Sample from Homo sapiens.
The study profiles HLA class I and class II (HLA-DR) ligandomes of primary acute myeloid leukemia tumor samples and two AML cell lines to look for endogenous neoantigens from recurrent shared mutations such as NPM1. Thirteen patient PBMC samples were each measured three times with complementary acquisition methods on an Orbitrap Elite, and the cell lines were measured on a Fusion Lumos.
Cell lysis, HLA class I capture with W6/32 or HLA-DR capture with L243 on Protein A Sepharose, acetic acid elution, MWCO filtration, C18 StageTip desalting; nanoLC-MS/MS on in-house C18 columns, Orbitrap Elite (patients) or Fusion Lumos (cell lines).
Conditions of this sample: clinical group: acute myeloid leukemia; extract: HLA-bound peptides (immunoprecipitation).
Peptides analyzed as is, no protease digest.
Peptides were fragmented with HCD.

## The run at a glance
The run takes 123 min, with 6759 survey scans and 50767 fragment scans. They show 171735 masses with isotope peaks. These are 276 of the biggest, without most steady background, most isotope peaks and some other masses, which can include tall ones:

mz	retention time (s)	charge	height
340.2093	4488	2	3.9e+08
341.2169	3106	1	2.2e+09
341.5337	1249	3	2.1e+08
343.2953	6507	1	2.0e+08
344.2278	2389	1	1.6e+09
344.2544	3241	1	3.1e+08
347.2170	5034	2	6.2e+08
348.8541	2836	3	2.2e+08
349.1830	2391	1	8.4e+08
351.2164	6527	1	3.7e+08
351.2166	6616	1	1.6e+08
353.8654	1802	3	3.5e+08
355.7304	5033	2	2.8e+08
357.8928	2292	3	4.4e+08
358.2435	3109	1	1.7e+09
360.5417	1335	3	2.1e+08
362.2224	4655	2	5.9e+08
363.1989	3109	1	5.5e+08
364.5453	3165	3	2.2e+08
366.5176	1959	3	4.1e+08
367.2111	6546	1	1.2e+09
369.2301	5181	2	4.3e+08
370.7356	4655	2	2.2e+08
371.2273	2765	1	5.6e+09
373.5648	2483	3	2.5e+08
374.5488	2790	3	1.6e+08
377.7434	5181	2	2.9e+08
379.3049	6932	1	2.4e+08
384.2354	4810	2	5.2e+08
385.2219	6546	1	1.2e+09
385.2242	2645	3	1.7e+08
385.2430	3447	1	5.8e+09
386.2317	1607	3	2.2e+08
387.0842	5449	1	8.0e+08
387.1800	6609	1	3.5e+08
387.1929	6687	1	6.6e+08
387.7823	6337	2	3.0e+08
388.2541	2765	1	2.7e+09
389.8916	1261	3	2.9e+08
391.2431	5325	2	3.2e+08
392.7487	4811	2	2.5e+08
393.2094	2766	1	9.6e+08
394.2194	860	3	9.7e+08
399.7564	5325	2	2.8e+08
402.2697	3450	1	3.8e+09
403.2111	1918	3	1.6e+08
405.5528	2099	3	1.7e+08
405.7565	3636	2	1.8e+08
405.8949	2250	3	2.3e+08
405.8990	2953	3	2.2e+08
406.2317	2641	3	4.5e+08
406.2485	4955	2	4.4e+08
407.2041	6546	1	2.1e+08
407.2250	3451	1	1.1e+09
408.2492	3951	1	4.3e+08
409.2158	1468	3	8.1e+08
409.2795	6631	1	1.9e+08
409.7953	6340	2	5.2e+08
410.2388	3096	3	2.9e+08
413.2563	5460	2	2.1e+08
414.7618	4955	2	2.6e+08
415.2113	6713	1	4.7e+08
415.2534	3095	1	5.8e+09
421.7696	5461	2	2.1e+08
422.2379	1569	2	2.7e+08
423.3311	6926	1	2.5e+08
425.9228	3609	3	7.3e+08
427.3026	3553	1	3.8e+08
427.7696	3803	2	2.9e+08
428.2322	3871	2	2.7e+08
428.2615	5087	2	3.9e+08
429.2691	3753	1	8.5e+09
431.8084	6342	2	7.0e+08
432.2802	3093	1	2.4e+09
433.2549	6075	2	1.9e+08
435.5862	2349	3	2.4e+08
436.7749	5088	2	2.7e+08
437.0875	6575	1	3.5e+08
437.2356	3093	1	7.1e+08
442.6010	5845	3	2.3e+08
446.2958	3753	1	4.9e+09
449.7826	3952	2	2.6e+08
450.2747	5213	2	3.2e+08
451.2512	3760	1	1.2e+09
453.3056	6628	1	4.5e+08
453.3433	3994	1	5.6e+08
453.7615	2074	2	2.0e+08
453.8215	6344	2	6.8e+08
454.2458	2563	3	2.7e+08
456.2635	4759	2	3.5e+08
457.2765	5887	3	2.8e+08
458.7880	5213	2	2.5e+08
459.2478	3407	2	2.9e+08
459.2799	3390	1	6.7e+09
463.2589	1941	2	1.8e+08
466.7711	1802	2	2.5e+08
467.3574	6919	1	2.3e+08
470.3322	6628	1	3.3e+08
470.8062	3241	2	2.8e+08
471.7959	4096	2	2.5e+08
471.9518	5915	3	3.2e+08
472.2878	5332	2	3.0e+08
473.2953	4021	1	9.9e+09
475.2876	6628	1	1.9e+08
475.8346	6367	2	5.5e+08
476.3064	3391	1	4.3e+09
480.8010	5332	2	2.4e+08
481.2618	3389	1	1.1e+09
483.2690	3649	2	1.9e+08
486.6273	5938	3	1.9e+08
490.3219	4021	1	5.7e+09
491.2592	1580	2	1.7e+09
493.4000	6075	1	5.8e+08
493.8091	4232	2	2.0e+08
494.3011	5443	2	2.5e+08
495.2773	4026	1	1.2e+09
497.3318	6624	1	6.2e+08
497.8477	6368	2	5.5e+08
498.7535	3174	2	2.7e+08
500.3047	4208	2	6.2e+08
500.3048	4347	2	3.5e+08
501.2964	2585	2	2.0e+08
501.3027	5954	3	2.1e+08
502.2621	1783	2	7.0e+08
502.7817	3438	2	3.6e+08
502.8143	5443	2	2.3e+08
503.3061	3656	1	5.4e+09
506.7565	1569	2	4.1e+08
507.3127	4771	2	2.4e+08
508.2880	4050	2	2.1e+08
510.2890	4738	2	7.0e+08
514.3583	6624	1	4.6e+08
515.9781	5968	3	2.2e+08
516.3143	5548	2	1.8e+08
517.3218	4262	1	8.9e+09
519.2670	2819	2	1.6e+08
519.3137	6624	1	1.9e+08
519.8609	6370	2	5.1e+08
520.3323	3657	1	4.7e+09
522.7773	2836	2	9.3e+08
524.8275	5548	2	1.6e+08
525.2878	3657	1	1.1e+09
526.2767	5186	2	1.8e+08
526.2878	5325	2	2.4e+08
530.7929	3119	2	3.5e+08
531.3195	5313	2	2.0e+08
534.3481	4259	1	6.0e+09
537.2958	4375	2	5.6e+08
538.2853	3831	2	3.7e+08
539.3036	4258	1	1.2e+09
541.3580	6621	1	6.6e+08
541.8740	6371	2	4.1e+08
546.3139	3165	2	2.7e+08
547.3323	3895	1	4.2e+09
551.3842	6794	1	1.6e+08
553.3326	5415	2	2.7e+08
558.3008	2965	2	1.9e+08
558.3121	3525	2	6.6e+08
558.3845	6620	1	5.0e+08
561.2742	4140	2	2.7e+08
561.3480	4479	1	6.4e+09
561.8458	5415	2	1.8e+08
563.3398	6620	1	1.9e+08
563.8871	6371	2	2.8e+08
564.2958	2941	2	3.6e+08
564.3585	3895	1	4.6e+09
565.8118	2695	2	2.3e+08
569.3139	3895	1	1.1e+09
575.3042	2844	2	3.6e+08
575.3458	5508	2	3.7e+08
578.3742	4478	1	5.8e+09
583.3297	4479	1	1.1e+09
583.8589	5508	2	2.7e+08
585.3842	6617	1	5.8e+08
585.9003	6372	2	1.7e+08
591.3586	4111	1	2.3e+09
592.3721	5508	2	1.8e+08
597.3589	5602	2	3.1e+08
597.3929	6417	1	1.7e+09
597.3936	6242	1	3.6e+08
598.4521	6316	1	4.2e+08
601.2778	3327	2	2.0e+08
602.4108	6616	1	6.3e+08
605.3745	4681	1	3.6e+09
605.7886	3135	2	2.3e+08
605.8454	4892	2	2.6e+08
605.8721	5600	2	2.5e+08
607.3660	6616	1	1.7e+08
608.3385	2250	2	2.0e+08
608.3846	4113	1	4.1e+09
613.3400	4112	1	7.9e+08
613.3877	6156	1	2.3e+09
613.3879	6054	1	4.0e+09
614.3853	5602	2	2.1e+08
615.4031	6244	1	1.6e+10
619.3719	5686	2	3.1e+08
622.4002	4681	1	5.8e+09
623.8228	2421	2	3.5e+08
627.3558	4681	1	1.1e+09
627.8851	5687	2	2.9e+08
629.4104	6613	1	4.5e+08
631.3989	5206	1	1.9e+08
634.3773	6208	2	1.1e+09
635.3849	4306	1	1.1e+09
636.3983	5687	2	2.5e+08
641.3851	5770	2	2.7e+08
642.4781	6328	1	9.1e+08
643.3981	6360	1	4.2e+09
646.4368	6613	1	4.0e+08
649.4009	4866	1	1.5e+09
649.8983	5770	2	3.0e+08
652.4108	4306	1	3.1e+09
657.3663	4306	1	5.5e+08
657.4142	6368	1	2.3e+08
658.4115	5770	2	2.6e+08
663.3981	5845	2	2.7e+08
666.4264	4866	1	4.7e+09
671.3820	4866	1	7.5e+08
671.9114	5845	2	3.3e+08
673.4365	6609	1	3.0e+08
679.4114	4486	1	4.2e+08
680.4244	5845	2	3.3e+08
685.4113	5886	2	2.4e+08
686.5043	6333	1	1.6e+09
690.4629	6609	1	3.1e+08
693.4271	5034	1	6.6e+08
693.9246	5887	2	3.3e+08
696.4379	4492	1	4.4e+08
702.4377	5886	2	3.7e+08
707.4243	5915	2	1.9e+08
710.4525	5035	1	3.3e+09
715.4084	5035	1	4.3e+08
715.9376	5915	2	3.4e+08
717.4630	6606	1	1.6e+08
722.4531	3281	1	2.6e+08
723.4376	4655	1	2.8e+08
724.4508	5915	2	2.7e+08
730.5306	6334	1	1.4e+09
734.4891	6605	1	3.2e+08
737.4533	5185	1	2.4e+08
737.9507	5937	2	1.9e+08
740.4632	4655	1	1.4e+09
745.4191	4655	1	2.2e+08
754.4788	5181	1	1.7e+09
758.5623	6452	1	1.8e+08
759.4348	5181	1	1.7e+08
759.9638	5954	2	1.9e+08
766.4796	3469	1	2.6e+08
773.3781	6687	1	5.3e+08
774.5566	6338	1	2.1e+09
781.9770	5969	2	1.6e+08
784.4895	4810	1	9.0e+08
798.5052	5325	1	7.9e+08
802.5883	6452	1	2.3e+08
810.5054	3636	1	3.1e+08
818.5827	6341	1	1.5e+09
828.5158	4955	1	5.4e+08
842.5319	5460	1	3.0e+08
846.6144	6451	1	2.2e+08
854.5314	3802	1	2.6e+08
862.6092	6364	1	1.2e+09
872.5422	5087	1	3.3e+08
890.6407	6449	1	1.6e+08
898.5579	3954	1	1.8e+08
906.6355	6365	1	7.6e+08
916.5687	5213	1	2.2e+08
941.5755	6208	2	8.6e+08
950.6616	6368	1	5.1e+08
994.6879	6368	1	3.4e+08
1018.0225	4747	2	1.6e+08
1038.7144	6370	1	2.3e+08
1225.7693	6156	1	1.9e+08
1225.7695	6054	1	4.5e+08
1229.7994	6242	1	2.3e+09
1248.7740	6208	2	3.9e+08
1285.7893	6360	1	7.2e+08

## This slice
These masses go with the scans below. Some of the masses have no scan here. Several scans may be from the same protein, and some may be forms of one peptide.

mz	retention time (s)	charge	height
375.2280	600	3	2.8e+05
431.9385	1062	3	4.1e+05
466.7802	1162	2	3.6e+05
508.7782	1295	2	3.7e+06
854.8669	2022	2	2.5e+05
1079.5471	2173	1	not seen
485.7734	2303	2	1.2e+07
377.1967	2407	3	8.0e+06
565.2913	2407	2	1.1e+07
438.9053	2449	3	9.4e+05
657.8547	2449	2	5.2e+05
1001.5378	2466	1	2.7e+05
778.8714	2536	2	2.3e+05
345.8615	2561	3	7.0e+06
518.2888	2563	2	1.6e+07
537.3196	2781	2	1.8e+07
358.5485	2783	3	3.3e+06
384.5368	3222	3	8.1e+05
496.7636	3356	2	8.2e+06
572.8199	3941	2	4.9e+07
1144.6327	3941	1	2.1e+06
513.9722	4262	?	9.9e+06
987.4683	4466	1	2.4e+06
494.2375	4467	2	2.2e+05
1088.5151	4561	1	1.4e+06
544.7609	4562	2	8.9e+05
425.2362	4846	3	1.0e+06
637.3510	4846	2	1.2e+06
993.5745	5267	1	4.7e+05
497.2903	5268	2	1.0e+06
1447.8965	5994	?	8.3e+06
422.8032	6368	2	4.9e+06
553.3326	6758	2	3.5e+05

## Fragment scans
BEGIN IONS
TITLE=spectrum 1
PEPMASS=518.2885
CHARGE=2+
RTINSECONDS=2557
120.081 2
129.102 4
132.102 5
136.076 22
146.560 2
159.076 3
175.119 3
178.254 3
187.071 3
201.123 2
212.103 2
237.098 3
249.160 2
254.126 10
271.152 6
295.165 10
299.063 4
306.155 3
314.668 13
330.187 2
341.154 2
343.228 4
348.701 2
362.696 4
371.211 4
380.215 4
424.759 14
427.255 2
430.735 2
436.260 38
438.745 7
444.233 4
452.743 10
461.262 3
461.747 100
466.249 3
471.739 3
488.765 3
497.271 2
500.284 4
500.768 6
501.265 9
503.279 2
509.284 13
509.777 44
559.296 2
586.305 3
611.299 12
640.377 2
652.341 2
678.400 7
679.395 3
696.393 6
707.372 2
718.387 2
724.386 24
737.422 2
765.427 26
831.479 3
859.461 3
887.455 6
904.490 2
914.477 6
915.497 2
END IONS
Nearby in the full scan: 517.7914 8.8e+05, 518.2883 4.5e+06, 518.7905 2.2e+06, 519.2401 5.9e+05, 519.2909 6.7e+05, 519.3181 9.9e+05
Potential peptides:
1. NRSGGRLYL - confident, 99%
Protein: DNA replication licensing factor MCM7 (MCM7, P33993)
Peak labels: 132.102 [y1], 136.076 [imm(Y)], 254.126 [b2-17], 271.152 [b2], 295.165 [y2], 306.155 [b6-17^2], 314.668 [b6^2], 330.187 [a3], 341.154 [b3-17], 362.696 [b7-17^2], 371.211 [b7^2], 444.233 [b8-17^2], 452.743 [b8^2], 461.262 [y8^2], 509.284 [parent-18^2], 509.777 [parent-17^2], 611.299 [b6-17], 678.400 [y6], 724.386 [b7-17], 765.427 [y7], 887.455 [b8-17], 904.490 [b8]

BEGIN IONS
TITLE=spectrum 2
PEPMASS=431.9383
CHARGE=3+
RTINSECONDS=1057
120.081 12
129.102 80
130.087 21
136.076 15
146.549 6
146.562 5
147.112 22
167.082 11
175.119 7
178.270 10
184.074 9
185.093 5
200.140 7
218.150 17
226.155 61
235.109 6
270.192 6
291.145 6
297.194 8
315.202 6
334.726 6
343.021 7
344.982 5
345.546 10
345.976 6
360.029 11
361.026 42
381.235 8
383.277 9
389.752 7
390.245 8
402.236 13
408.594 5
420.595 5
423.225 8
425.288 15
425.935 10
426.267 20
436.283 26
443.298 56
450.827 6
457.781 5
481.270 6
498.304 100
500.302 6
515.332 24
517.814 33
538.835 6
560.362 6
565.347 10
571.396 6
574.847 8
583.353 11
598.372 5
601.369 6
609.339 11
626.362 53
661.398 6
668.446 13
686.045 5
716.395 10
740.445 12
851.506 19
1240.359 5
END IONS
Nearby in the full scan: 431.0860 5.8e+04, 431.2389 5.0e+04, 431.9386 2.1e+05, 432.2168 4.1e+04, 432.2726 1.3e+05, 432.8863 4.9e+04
Potential peptides:
1. RLLDQPKPKAK - confident, 99%
Protein: FERM, ARHGEF and pleckstrin domain-containing protein 2 (FARP2, O94887)
Peak labels: 129.102 [y1-18], 130.087 [y1-17], 147.112 [y1], 200.140 [y2-18], 218.150 [y2], 226.155 [internal PK], 270.192 [b2], 297.194 [internal PKA], 334.726 [y6^2], 383.277 [b3], 390.245 [y7-17^2], 425.288 [y4-18], 425.935 [parent-18^3], 426.267 [parent-17^3], 443.298 [y4], 498.304 [b4], 538.835 [b9^2], 565.347 [b10-18^2], 571.396 [y5], 609.339 [b5-17], 626.362 [b5], 668.446 [y6], 851.506 [b7]

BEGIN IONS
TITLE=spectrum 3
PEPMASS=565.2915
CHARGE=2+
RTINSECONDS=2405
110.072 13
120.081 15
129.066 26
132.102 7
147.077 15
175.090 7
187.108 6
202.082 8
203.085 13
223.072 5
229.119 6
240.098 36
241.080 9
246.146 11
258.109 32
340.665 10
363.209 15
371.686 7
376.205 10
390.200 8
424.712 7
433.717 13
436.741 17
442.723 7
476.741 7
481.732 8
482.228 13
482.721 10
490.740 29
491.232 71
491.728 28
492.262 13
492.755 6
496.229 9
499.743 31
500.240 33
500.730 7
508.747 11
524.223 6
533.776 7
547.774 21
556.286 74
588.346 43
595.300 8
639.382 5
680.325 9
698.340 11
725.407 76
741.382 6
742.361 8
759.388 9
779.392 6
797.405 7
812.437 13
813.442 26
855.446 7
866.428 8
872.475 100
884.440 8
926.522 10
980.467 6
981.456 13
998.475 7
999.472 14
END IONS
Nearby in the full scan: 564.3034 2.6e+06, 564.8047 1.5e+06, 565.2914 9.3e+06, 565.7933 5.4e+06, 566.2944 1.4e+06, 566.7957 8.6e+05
Potential peptides:
1. EQFHRVSNL - confident, 99%
Protein: Phospholipid-transporting ATPase IK (ATP8B3, O60423)
Peak labels: 110.072 [imm(H)], 120.081 [imm(F)], 132.102 [y1], 187.108 [internal VS], 202.082 [internal SN], 229.119 [y2-17], 240.098 [b2-18], 241.080 [b2-17], 246.146 [y2], 258.109 [b2], 340.665 [b5-18^2], 363.209 [y6^2], 390.200 [b6-18^2], 433.717 [b7-18^2], 436.741 [y7^2], 442.723 [b7^2], 490.740 [b8-18^2], 491.232 [b8-17^2], 492.262 [y8-17^2], 499.743 [b8^2], 524.223 [b4-18], 556.286 [parent-18^2], 588.346 [y5], 680.325 [b5-18], 698.340 [b5], 725.407 [y6], 779.392 [b6-18], 797.405 [b6], 855.446 [y7-17], 866.428 [b7-18], 872.475 [y7], 884.440 [b7], 980.467 [b8-18], 981.456 [b8-17], 998.475 [b8]

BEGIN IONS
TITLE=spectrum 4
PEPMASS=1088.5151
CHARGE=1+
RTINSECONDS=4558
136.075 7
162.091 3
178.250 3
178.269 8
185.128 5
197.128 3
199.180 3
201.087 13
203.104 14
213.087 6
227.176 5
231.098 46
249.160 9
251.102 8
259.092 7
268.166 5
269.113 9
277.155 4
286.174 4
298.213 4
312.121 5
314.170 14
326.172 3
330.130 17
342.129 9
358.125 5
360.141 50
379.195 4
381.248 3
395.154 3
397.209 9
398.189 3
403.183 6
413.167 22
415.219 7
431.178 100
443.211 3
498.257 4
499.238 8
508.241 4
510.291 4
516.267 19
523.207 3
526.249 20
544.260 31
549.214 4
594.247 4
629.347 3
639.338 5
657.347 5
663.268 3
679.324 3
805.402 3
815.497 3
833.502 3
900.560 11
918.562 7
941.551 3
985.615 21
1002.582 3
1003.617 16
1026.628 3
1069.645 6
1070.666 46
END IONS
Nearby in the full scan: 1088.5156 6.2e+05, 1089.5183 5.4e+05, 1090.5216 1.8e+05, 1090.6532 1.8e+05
Potential peptides:
1. TEEAIIYSY - confident, 99%
Protein: Serine palmitoyltransferase 1 (SPTLC1, O15269)
Peak labels: 136.075 [imm(Y)], 185.128 [internal AI], 199.180 [internal II-28], 201.087 [internal EA], 203.104 [a2], 227.176 [internal II], 231.098 [b2], 249.160 [internal IY-28], 251.102 [y2-18], 259.092 [internal EE], 269.113 [y2], 277.155 [internal IY], 298.213 [internal AII], 312.121 [internal EEA-18], 314.170 [internal EAI], 330.130 [internal EEA], 360.141 [b3], 403.183 [a4], 413.167 [b4-18], 431.178 [b4], 443.211 [internal EEAI], 516.267 [a5], 526.249 [b5-18], 544.260 [b5], 629.347 [a6], 639.338 [b6-18], 657.347 [b6]

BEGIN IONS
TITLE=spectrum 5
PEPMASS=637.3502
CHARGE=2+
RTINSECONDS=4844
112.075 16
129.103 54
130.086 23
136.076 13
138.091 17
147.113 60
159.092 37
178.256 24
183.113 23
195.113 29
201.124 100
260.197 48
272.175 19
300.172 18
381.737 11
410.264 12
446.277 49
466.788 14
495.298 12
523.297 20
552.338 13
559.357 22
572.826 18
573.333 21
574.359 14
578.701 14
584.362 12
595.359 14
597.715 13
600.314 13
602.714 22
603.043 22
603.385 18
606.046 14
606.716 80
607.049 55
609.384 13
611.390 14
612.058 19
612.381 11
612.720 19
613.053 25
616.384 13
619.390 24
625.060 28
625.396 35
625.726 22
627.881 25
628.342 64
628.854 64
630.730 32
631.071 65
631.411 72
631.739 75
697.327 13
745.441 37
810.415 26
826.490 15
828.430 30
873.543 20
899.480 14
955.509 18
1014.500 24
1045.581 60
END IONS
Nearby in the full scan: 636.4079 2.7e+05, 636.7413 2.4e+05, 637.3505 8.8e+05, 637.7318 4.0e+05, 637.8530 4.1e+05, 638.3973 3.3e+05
Potential peptides:
1. EVGDKWIWLK - confident, 99%
Protein: NADH dehydrogenase [ubiquinone] 1 alpha subcomplex subunit 10, mitochondrial (NDUFA10, O95299)
Peak labels: 129.103 [y1-18], 130.086 [y1-17], 147.113 [y1], 159.092 [imm(W)], 201.124 [a2], 260.197 [y2], 446.277 [y3], 523.297 [y8^2], 559.357 [y4], 572.826 [y9^2], 573.333 [y9^2+i], 628.342 [parent-18^2], 697.327 [b6-18], 745.441 [y5], 810.415 [b7-18], 828.430 [b7], 873.543 [y6], 1014.500 [b8], 1045.581 [y8]

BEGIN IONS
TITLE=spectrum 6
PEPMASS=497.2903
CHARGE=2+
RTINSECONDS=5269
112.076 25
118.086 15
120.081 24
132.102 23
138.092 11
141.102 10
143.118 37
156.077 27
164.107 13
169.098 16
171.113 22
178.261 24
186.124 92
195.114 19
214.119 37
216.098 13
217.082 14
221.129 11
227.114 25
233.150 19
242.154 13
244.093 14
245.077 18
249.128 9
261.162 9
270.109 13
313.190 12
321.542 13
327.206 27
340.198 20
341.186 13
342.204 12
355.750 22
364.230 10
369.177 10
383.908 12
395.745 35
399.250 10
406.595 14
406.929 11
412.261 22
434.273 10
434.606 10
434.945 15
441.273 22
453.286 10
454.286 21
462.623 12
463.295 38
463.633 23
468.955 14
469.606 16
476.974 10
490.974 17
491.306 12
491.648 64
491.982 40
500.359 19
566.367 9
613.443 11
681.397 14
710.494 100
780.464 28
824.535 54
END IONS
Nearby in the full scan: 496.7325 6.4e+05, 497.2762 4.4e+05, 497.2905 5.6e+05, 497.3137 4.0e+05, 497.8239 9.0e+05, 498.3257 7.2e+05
Potential peptides:
1. NVVDIILAH - confident, 99%
Protein: Protein NDRG3 (NDRG3, Q9UGV2)
Peak labels: 156.077 [y1], 186.124 [a2], 214.119 [b2], 227.114 [y2], 313.190 [b3], 340.198 [y3], 342.204 [internal DII], 441.273 [internal VDII], 453.286 [y4], 566.367 [y5], 681.397 [y6], 780.464 [y7]

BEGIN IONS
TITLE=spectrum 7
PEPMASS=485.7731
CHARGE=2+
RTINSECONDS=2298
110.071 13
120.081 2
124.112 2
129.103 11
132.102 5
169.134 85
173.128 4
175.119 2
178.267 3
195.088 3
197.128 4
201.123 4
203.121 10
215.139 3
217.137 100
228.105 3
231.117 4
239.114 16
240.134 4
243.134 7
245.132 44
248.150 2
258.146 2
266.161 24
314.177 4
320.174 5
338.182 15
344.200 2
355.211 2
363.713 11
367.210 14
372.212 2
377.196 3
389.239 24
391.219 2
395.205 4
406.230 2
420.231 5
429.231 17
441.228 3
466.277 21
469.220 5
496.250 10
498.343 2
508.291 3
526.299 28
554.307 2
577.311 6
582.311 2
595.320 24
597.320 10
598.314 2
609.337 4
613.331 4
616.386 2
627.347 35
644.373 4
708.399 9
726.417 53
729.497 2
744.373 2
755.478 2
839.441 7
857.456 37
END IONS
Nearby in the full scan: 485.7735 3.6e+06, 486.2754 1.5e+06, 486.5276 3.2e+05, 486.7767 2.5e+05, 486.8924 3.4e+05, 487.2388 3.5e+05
Potential peptides:
1. LMVTHKEL - confident, 99%
Protein: Phospholipid-transporting ATPase IK (ATP8B3, O60423)
Peak labels: 110.071 [imm(H)], 132.102 [y1], 173.128 [internal VT-28], 201.123 [internal VT], 203.121 [internal MV-28], 217.137 [a2], 231.117 [internal MV], 239.114 [internal TH], 240.134 [internal KE-18], 243.134 [y2-18], 245.132 [b2], 258.146 [internal KE], 266.161 [internal HK], 314.177 [y5^2], 320.174 [internal VTH-18], 338.182 [internal VTH], 344.200 [b3], 363.713 [y6^2], 367.210 [internal THK], 372.212 [y3-17], 377.196 [internal HKE-18], 389.239 [y3], 395.205 [internal HKE], 420.231 [b7^2], 429.231 [y7^2], 466.277 [internal VTHK], 469.220 [internal MVTH], 496.250 [internal THKE], 508.291 [y4-18], 526.299 [y4], 582.311 [b5], 609.337 [y5-18], 627.347 [y5], 708.399 [y6-18], 726.417 [y6], 839.441 [b7], 857.456 [y7]

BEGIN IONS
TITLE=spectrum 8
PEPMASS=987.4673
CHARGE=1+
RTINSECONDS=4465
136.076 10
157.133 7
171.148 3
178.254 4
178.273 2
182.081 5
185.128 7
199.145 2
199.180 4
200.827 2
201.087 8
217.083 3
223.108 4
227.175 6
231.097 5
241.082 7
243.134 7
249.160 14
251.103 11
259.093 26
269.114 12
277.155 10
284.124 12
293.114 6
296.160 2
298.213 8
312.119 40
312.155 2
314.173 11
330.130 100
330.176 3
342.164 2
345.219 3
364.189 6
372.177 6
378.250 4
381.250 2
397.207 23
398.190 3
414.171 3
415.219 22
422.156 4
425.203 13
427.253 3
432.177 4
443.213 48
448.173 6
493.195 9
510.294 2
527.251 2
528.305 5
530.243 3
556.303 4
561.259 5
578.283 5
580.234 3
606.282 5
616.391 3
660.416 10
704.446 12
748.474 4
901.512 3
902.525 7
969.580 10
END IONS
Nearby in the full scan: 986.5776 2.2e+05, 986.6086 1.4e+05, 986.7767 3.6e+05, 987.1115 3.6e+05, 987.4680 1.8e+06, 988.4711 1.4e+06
Compared with scan 4, this peptide measures about 101.05 Da lighter. Shared peaks include that scan's y2. Shifted by that mass: scan 4's b3 to 259.093 (b2 here), b4 to 330.130 (b3 here), b5 to 443.213 (b4 here), b6 to 556.303 (b5 here).
Potential peptides:
1. EEAIIYSY - confident, 99%
Protein: Serine palmitoyltransferase 1 (SPTLC1, O15269)
Peak labels: 136.076 [imm(Y)], 182.081 [y1], 231.097 [a2], 251.103 [y2-18], 259.093 [b2], 269.114 [y2], 296.160 [internal EAI-18], 298.213 [internal AII], 314.173 [internal EAI], 330.130 [b3], 364.189 [internal IYS], 415.219 [a4], 425.203 [b4-18], 427.253 [internal EAII], 432.177 [y3], 443.213 [b4], 527.251 [y4-18], 528.305 [a5], 556.303 [b5]

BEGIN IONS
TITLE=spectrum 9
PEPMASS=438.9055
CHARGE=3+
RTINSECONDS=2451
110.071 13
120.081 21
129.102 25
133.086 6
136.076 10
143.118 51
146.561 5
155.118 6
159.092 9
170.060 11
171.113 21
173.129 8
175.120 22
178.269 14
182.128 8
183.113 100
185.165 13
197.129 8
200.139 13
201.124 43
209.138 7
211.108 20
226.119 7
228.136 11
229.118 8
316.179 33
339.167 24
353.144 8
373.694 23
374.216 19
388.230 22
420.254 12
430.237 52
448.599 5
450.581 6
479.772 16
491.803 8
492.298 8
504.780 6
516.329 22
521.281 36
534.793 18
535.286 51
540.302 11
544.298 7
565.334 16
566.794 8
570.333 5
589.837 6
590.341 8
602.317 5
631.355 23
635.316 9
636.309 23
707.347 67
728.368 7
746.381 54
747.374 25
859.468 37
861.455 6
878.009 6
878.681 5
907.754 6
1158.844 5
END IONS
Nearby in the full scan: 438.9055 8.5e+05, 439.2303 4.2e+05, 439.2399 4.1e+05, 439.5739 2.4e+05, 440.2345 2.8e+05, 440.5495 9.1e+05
Potential peptides:
1. EVQVLDDKNVR - confident, 99%
Protein: Cilia- and flagella-associated protein 20 (CFAP20, Q9Y6A4)
Peak labels: 175.120 [y1], 200.139 [internal VQ-28], 201.124 [a2], 211.108 [b2-18], 228.136 [internal VQ], 229.118 [b2], 316.179 [y5^2], 339.167 [b3-18], 373.694 [y6^2], 388.230 [y3], 430.237 [y7^2], 479.772 [y8^2], 516.329 [y4], 534.793 [y9-18^2], 535.286 [y9-17^2], 631.355 [y5], 728.368 [y6-18], 746.381 [y6], 859.468 [y7]

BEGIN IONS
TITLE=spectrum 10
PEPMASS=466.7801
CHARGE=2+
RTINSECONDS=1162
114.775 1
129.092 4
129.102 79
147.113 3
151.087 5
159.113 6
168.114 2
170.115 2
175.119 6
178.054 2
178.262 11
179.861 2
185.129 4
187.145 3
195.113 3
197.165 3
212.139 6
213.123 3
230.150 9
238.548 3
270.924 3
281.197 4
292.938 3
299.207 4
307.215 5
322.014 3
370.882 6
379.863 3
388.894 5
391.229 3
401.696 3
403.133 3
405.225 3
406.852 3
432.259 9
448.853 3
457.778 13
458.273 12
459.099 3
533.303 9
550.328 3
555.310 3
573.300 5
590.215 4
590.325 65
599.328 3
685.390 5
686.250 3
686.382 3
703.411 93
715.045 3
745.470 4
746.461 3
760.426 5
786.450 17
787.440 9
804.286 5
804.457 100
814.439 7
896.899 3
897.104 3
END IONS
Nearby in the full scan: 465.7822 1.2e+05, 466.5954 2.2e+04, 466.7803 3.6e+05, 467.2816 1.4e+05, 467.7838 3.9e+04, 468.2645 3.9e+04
Potential peptides:
1. KTIGTTVGR - confident, 99%
Protein: Fos-related antigen 2 (FOSL2, P15408)
Peak labels: 175.119 [y1], 212.139 [b2-18], 213.123 [b2-17], 230.150 [b2], 432.259 [y4], 457.778 [parent-18^2], 533.303 [y5], 573.300 [y6-17], 590.325 [y6], 686.382 [y7-17], 703.411 [y7], 786.450 [y8-18], 804.457 [y8]

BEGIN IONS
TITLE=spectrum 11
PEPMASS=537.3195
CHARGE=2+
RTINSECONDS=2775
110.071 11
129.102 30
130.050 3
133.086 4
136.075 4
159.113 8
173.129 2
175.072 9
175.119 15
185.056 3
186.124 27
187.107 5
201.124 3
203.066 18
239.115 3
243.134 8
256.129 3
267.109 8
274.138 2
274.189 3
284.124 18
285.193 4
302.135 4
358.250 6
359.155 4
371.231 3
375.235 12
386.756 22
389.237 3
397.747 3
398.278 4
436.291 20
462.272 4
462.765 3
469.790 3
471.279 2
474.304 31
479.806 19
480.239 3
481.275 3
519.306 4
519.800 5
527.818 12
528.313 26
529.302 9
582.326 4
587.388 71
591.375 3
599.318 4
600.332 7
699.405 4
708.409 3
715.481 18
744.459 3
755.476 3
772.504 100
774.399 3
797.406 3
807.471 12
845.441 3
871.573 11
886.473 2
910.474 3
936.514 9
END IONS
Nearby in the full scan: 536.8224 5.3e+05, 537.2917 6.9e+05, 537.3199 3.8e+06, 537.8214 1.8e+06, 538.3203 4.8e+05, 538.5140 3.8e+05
Potential peptides:
1. DSVGKLVTVR - confident, 99%
Protein: DNA replication licensing factor MCM7 (MCM7, P33993)
Peak labels: 159.113 [internal SV-28], 173.129 [internal VT-28], 175.072 [a2], 175.119 [y1], 185.056 [b2-18], 186.124 [internal GK], 187.107 [internal SV], 201.124 [internal VT], 203.066 [b2], 274.138 [a3], 274.189 [y2], 284.124 [b3-18], 285.193 [y5-18^2], 302.135 [b3], 359.155 [b4], 375.235 [y3], 386.756 [y7^2], 398.278 [internal VGKL], 436.291 [y8^2], 474.304 [y4], 479.806 [y9^2], 528.313 [parent-18^2], 582.326 [b6-18], 587.388 [y5], 600.332 [b6], 699.405 [b7], 715.481 [y6], 755.476 [y7-17], 772.504 [y7], 871.573 [y8]

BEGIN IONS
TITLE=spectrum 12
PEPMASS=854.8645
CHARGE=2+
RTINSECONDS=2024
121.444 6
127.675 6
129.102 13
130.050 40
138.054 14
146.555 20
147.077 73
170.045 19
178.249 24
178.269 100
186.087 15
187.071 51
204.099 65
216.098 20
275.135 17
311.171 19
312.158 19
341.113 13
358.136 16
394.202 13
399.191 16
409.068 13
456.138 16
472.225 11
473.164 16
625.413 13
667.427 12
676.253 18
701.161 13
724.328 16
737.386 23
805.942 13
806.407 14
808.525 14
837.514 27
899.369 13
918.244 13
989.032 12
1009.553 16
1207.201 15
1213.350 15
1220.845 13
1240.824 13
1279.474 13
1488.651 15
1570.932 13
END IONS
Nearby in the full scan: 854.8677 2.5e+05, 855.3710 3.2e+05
Potential peptides: no peptide assigned

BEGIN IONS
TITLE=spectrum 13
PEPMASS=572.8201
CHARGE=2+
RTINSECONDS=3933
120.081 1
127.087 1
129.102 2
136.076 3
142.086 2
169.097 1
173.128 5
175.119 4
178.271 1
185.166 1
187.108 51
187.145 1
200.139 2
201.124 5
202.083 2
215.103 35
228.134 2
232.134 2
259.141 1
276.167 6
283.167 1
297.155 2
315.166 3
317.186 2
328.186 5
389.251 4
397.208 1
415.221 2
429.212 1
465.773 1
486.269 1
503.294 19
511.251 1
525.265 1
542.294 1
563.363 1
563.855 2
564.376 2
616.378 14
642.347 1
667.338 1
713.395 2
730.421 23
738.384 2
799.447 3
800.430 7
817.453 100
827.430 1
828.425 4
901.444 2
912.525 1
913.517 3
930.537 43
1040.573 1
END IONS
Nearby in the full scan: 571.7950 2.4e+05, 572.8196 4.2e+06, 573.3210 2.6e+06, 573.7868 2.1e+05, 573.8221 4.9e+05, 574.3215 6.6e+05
Potential peptides:
1. DVISNINITR - confident, 99%
Protein: Translation initiation factor eIF2B subunit epsilon (EIF2B5, Q13144)
Peak labels: 173.128 [internal IS-28], 175.119 [y1], 187.108 [a2], 200.139 [internal NI-28], 201.124 [internal IS], 202.083 [internal SN], 215.103 [b2], 228.134 [internal NI], 259.141 [y2-17], 276.167 [y2], 297.155 [internal ISN-18], 315.166 [internal ISN], 328.186 [b3], 389.251 [y3], 397.208 [b4-18], 415.221 [b4], 429.212 [internal SNIN], 465.773 [y8^2], 486.269 [y4-17], 503.294 [y4], 511.251 [b5-18], 616.378 [y5], 642.347 [b6], 713.395 [y6-17], 730.421 [y6], 738.384 [b7-18], 799.447 [y7-18], 800.430 [y7-17], 817.453 [y7], 912.525 [y8-18], 913.517 [y8-17], 930.537 [y8]

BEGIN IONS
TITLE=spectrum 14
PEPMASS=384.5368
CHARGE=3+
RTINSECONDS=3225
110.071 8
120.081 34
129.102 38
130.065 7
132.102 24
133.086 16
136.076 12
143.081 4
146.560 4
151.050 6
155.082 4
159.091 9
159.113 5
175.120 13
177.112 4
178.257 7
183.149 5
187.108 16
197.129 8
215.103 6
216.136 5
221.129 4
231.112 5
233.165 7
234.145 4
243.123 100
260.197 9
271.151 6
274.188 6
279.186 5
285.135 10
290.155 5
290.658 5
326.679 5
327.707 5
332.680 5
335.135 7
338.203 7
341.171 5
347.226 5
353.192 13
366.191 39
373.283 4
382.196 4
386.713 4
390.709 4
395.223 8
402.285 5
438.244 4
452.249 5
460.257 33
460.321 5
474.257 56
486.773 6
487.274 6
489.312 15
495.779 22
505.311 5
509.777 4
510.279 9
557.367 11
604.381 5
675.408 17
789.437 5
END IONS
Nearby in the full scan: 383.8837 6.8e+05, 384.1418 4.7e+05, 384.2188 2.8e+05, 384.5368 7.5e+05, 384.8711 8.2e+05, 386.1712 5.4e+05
Potential peptides:
1. NTFNWSKVR - confident, 99%
Protein: FERM, ARHGEF and pleckstrin domain-containing protein 2 (FARP2, O94887)
Peak labels: 120.081 [imm(F)], 159.091 [imm(W)], 175.120 [y1], 274.188 [y2], 338.203 [y5^2], 386.713 [y6-17^2], 395.223 [y6^2], 402.285 [y3], 489.312 [y4], 510.279 [y8-18^2], 789.437 [y6]

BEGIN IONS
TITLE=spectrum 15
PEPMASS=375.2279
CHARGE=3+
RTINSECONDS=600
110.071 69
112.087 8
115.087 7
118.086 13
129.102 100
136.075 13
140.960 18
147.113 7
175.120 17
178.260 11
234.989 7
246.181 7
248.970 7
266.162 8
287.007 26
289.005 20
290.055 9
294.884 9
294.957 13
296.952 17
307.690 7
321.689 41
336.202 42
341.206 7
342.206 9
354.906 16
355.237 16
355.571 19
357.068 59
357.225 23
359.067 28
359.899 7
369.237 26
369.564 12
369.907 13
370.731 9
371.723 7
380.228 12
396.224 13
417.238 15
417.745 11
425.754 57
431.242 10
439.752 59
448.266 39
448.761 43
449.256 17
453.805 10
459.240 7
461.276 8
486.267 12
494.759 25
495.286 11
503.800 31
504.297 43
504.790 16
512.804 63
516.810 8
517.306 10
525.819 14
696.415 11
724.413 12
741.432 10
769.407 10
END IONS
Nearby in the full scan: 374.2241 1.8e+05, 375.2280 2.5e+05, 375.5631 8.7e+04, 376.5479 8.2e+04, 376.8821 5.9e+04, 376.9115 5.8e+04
Potential peptides:
1. RSIERVHKV - confident, 99%
Protein: Low-density lipoprotein receptor-related protein 5 (LRP5, O75197)
Peak labels: 110.071 [imm(H)], 112.087 [imm(R-17)], 118.086 [y1], 246.181 [y2], 321.689 [b5^2], 357.225 [b3], 431.242 [b7-17^2], 439.752 [b7^2], 486.267 [b4], 495.286 [b8-17^2], 503.800 [b8^2], 724.413 [b6-17], 741.432 [b6]

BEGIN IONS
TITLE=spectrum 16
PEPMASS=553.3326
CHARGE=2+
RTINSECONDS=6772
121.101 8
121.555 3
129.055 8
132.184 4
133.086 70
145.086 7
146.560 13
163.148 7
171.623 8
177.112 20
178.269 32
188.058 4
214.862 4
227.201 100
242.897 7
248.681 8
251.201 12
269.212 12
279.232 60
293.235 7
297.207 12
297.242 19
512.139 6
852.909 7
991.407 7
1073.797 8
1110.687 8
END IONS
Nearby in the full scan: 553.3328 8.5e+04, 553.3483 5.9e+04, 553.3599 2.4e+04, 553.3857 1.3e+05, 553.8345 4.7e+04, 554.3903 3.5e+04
Potential peptides: not identified

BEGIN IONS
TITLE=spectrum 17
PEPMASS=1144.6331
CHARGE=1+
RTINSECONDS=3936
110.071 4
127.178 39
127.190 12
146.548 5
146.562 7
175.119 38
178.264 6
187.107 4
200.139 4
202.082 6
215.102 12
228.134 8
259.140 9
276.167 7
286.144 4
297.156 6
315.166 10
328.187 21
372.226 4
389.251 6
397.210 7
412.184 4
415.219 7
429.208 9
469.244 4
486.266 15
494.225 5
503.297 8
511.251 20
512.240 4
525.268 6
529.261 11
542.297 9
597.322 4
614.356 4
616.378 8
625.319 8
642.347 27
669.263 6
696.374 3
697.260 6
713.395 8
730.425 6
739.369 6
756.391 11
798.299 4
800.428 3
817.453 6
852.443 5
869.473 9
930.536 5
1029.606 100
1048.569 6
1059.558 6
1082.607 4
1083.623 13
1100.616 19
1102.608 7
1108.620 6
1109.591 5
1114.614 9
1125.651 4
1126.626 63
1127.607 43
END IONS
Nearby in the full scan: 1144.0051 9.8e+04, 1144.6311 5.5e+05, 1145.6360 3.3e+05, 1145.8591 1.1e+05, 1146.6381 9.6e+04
Same neutral mass as scan 13, in a different charge state and at about the same time. The peaks in common include scan 13's y1, y2, y3, y4, y5, y6, y7 and y8.
Potential peptides:
1. DVISNINITR - confident, 99%
Protein: Translation initiation factor eIF2B subunit epsilon (EIF2B5, Q13144)
Peak labels: 175.119 [y1], 187.107 [a2], 200.139 [internal NI-28], 202.082 [internal SN], 215.102 [b2], 228.134 [internal NI], 276.167 [y2], 297.156 [internal ISN-18], 315.166 [internal ISN], 328.187 [b3], 389.251 [y3], 415.219 [b4], 429.208 [internal SNIN], 503.297 [y4], 511.251 [b5-18], 512.240 [b5-17], 529.261 [b5], 614.356 [a6], 616.378 [y5], 625.319 [b6-17], 642.347 [b6], 713.395 [y6-17], 730.425 [y6], 739.369 [b7-17], 756.391 [b7], 800.428 [y7-17], 817.453 [y7], 852.443 [b8-17], 869.473 [b8], 930.536 [y8], 1029.606 [y9], 1126.626 [parent-18], 1127.607 [parent-17]

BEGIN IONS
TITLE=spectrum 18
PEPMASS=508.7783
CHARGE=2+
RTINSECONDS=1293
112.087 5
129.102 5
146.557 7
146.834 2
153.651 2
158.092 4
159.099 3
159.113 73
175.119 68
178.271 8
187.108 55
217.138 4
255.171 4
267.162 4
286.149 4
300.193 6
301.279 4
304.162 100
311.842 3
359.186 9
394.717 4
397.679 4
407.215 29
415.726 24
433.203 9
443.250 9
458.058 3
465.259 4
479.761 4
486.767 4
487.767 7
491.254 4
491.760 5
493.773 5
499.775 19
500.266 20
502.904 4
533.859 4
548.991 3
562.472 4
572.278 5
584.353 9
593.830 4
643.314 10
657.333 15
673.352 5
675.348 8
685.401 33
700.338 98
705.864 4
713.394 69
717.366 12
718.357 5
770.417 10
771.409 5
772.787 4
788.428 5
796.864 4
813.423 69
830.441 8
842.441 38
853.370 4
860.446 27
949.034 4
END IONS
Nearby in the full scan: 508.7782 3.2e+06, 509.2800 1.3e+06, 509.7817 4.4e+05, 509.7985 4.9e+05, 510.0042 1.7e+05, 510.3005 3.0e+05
Potential peptides:
1. SVIGAREER - confident, 99%
Protein: Cyclin-G-associated kinase (GAK, O14976)
Peak labels: 112.087 [imm(R-17)], 158.092 [y1-17], 159.113 [a2], 175.119 [y1], 187.108 [b2], 286.149 [y2-18], 300.193 [b3], 304.162 [y2], 359.186 [y6^2], 407.215 [y7-17^2], 415.726 [y7^2], 433.203 [y3], 465.259 [y8^2], 499.775 [parent-18^2], 500.266 [parent-17^2], 572.278 [y4-17], 584.353 [b6], 643.314 [y5-17], 685.401 [a7], 700.338 [y6-17], 713.394 [b7], 717.366 [y6], 813.423 [y7-17], 830.441 [y7], 842.441 [b8]

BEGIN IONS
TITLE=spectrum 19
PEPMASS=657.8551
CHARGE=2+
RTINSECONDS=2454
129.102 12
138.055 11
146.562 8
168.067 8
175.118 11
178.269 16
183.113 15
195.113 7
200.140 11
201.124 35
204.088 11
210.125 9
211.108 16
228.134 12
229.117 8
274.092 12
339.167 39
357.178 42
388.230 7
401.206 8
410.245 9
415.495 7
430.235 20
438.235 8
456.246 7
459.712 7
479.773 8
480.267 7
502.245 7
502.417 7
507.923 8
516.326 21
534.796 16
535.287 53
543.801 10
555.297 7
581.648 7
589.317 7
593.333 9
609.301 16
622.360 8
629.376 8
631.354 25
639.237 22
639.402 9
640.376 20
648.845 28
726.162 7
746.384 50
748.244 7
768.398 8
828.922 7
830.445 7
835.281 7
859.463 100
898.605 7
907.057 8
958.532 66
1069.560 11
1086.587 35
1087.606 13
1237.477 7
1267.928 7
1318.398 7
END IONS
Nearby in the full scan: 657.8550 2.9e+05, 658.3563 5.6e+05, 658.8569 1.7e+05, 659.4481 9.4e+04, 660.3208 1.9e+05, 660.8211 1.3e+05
The same neutral mass as scan 9, at another charge and at about the same time. Shared peaks include scan 9's y1, y3, y4, y5, y6, y7, y7^2 and y8^2.
Potential peptides:
1. EVQVLDDKNVR - confident, 99%
Protein: Cilia- and flagella-associated protein 20 (CFAP20, Q9Y6A4)
Peak labels: 175.118 [y1], 200.140 [internal VQ-28], 201.124 [a2], 211.108 [b2-18], 228.134 [internal VQ], 229.117 [b2], 339.167 [b3-18], 357.178 [b3], 388.230 [y3], 430.235 [y7^2], 438.235 [b4-18], 456.246 [b4], 479.773 [y8^2], 516.326 [y4], 534.796 [y9-18^2], 535.287 [y9-17^2], 543.801 [y9^2], 593.333 [y10^2], 631.354 [y5], 648.845 [parent-18^2], 746.384 [y6], 859.463 [y7], 958.532 [y8], 1069.560 [y9-17], 1086.587 [y9]

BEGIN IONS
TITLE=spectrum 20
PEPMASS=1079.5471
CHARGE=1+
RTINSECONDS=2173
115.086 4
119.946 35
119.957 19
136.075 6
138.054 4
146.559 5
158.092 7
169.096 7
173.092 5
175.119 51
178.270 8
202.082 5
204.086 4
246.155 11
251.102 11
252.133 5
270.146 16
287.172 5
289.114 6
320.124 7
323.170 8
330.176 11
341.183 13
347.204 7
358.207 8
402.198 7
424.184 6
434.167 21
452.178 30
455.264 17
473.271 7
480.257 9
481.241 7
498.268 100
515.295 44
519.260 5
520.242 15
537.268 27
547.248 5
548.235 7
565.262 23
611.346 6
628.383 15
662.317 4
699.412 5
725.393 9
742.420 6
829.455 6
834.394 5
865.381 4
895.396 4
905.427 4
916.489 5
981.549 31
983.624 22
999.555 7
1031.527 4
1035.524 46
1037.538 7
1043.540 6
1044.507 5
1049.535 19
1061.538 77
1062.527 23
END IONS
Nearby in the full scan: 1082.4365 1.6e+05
Potential peptides:
1. YSSNIPATAR - confident, 99%
Protein: Low-density lipoprotein receptor-related protein 5 (LRP5, O75197)
Peak labels: 136.075 [imm(Y)], 169.096 [internal PA], 173.092 [internal AT], 175.119 [y1], 202.082 [internal SN], 246.155 [y2], 251.102 [b2], 252.133 [internal PAT-18], 270.146 [internal PAT], 289.114 [internal SSN], 341.183 [internal PATA], 347.204 [y3], 402.198 [internal SSNI], 424.184 [a4], 452.178 [b4], 498.268 [y5-17], 515.295 [y5], 537.268 [a5], 547.248 [b5-18], 548.235 [b5-17], 565.262 [b5], 611.346 [y6-17], 628.383 [y6], 662.317 [b6], 725.393 [y7-17], 742.420 [y7], 829.455 [y8], 834.394 [b8], 905.427 [b9], 916.489 [y9], 1061.538 [parent-18], 1062.527 [parent-17]

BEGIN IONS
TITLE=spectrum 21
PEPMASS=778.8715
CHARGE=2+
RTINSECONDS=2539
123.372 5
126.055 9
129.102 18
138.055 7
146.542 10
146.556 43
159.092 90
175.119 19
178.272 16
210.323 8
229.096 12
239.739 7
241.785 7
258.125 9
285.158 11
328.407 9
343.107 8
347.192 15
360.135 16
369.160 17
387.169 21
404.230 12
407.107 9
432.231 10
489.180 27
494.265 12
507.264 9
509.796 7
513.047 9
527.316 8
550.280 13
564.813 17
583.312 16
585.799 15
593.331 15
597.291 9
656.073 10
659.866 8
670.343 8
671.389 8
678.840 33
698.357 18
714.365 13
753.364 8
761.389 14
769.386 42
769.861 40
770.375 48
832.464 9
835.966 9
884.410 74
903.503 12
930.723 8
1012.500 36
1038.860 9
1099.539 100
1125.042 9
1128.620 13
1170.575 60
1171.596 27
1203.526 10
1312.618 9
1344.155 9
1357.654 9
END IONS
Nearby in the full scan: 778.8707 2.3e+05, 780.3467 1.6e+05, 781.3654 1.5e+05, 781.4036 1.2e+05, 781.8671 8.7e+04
Potential peptides:
1. EAWASKDATYTSAR - confident, 99%
Protein: DNA replication licensing factor MCM7 (MCM7, P33993)
Peak labels: 159.092 [imm(W)], 175.119 [y1], 258.125 [internal AW], 369.160 [b3-18], 387.169 [b3], 550.280 [y10^2], 585.799 [y11^2], 597.291 [y5], 678.840 [y12^2], 698.357 [y6], 769.386 [y7], 769.861 [parent-18^2], 884.410 [y8], 1012.500 [y9], 1099.539 [y10], 1170.575 [y11]

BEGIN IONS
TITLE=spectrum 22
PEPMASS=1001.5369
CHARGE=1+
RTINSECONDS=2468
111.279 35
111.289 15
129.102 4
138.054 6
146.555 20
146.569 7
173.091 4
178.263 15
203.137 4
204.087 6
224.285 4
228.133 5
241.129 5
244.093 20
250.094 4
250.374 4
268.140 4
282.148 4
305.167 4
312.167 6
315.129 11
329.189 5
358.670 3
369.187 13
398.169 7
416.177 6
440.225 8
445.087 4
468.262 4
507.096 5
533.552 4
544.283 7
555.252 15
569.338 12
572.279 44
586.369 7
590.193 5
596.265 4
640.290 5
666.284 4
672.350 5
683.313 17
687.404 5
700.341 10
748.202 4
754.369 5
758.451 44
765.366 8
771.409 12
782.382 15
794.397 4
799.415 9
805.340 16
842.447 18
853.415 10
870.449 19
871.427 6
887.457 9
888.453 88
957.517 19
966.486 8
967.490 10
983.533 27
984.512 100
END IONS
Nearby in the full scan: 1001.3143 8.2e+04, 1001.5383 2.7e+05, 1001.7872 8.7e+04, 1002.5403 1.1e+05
Potential peptides:
1. NEATRQVAL - confident, 99%
Protein: Zinc-regulated GTPase metalloprotein activator 1A (ZNG1A, Q9BRT8) (or a close relative)
Peak labels: 173.091 [internal AT], 203.137 [y2], 228.133 [internal QV], 244.093 [b2], 315.129 [b3], 398.169 [b4-18], 416.177 [b4], 544.283 [a5], 555.252 [b5-17], 569.338 [y5-17], 572.279 [b5], 586.369 [y5], 683.313 [b6-17], 687.404 [y6], 700.341 [b6], 758.451 [y7], 771.409 [a7], 782.382 [b7-17], 799.415 [b7], 842.447 [a8], 853.415 [b8-17], 870.449 [b8], 983.533 [parent-18], 984.512 [parent-17]

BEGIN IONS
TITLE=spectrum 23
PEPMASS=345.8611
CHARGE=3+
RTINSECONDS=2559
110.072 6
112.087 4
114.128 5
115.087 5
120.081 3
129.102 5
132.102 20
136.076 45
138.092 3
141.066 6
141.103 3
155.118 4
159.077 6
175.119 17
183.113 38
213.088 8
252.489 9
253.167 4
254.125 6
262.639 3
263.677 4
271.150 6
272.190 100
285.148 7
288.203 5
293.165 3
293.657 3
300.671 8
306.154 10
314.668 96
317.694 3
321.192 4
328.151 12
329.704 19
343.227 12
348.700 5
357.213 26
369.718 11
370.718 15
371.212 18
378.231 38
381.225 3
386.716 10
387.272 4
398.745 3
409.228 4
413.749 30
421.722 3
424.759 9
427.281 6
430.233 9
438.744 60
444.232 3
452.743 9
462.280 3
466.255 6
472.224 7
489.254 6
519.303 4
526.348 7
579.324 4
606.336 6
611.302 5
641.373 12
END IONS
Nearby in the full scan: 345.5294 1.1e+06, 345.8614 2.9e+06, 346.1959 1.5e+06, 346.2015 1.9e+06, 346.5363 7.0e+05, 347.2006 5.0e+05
Same neutral mass as scan 1, at another charge and at about the same time. Recurring here: scan 1's b2, b6^2, b7^2, b8^2 and y1.
Potential peptides:
1. NRSGGRLYL - confident, 99%
Protein: DNA replication licensing factor MCM7 (MCM7, P33993)
Peak labels: 112.087 [imm(R-17)], 132.102 [y1], 136.076 [imm(Y)], 254.125 [b2-17], 271.150 [b2], 306.154 [b6-17^2], 314.668 [b6^2], 371.212 [b7^2], 444.232 [b8-17^2], 452.743 [b8^2], 472.224 [b5], 611.302 [b6-17]

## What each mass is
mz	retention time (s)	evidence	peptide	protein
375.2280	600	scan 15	RSIERVHKV	LRP5
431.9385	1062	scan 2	RLLDQPKPKAK	FARP2
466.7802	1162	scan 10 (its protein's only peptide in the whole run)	KTIGTTVGR	FOSL2 (rests on one peptide)
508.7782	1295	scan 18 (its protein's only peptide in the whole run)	SVIGAREER	GAK (rests on one peptide)
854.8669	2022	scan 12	no label	-
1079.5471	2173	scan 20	YSSNIPATAR	LRP5
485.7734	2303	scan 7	LMVTHKEL	ATP8B3
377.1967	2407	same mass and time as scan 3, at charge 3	EQFHRVSNL	ATP8B3
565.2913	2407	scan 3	EQFHRVSNL	ATP8B3
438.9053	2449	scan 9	EVQVLDDKNVR	CFAP20
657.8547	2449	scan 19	EVQVLDDKNVR	CFAP20
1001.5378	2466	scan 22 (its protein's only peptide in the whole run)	NEATRQVAL	ZNG1A (or a close relative) (rests on one peptide)
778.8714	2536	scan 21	EAWASKDATYTSAR	MCM7
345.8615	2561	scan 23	NRSGGRLYL	MCM7
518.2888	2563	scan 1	NRSGGRLYL	MCM7
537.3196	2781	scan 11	DSVGKLVTVR	MCM7
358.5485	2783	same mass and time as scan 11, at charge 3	DSVGKLVTVR	MCM7
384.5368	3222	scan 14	NTFNWSKVR	FARP2
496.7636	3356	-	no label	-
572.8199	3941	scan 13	DVISNINITR	EIF2B5
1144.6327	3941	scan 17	DVISNINITR	EIF2B5
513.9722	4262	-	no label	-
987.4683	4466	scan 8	EEAIIYSY	SPTLC1
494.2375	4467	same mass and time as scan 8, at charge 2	EEAIIYSY	SPTLC1
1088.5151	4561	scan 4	TEEAIIYSY	SPTLC1
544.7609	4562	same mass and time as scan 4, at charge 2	TEEAIIYSY	SPTLC1
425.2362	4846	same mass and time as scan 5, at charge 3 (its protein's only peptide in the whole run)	EVGDKWIWLK	NDUFA10 (rests on one peptide)
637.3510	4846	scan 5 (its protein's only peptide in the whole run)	EVGDKWIWLK	NDUFA10 (rests on one peptide)
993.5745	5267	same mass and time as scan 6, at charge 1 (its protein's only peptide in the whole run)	NVVDIILAH	NDRG3 (rests on one peptide)
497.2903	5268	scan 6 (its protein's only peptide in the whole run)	NVVDIILAH	NDRG3 (rests on one peptide)
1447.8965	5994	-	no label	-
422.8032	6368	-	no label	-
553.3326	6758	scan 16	no label	-

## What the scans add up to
- Scans 1, 11, 21 and 23: 3 peptides of DNA replication licensing factor MCM7 (MCM7, P33993). These scans cover residues 155-164, 214-222 and 591-604 of its 719 residues.
- Scans 2 and 14: 2 peptides of FERM, ARHGEF and pleckstrin domain-containing protein 2 (FARP2, O94887). These scans cover residues 263-271 and 321-331 of its 1054 residues.
- Scans 3 and 7: 2 peptides of Phospholipid-transporting ATPase IK (ATP8B3, O60423). These scans cover residues 155-163 and 284-291 of its 1300 residues.
- Scans 4 and 8: 2 peptides of Serine palmitoyltransferase 1 (SPTLC1, O15269). These scans cover residues 158-166 of its 473 residues.
- Scans 15 and 20: 2 peptides of Low-density lipoprotein receptor-related protein 5 (LRP5, O75197). These scans cover residues 566-574 and 1517-1526 of its 1615 residues.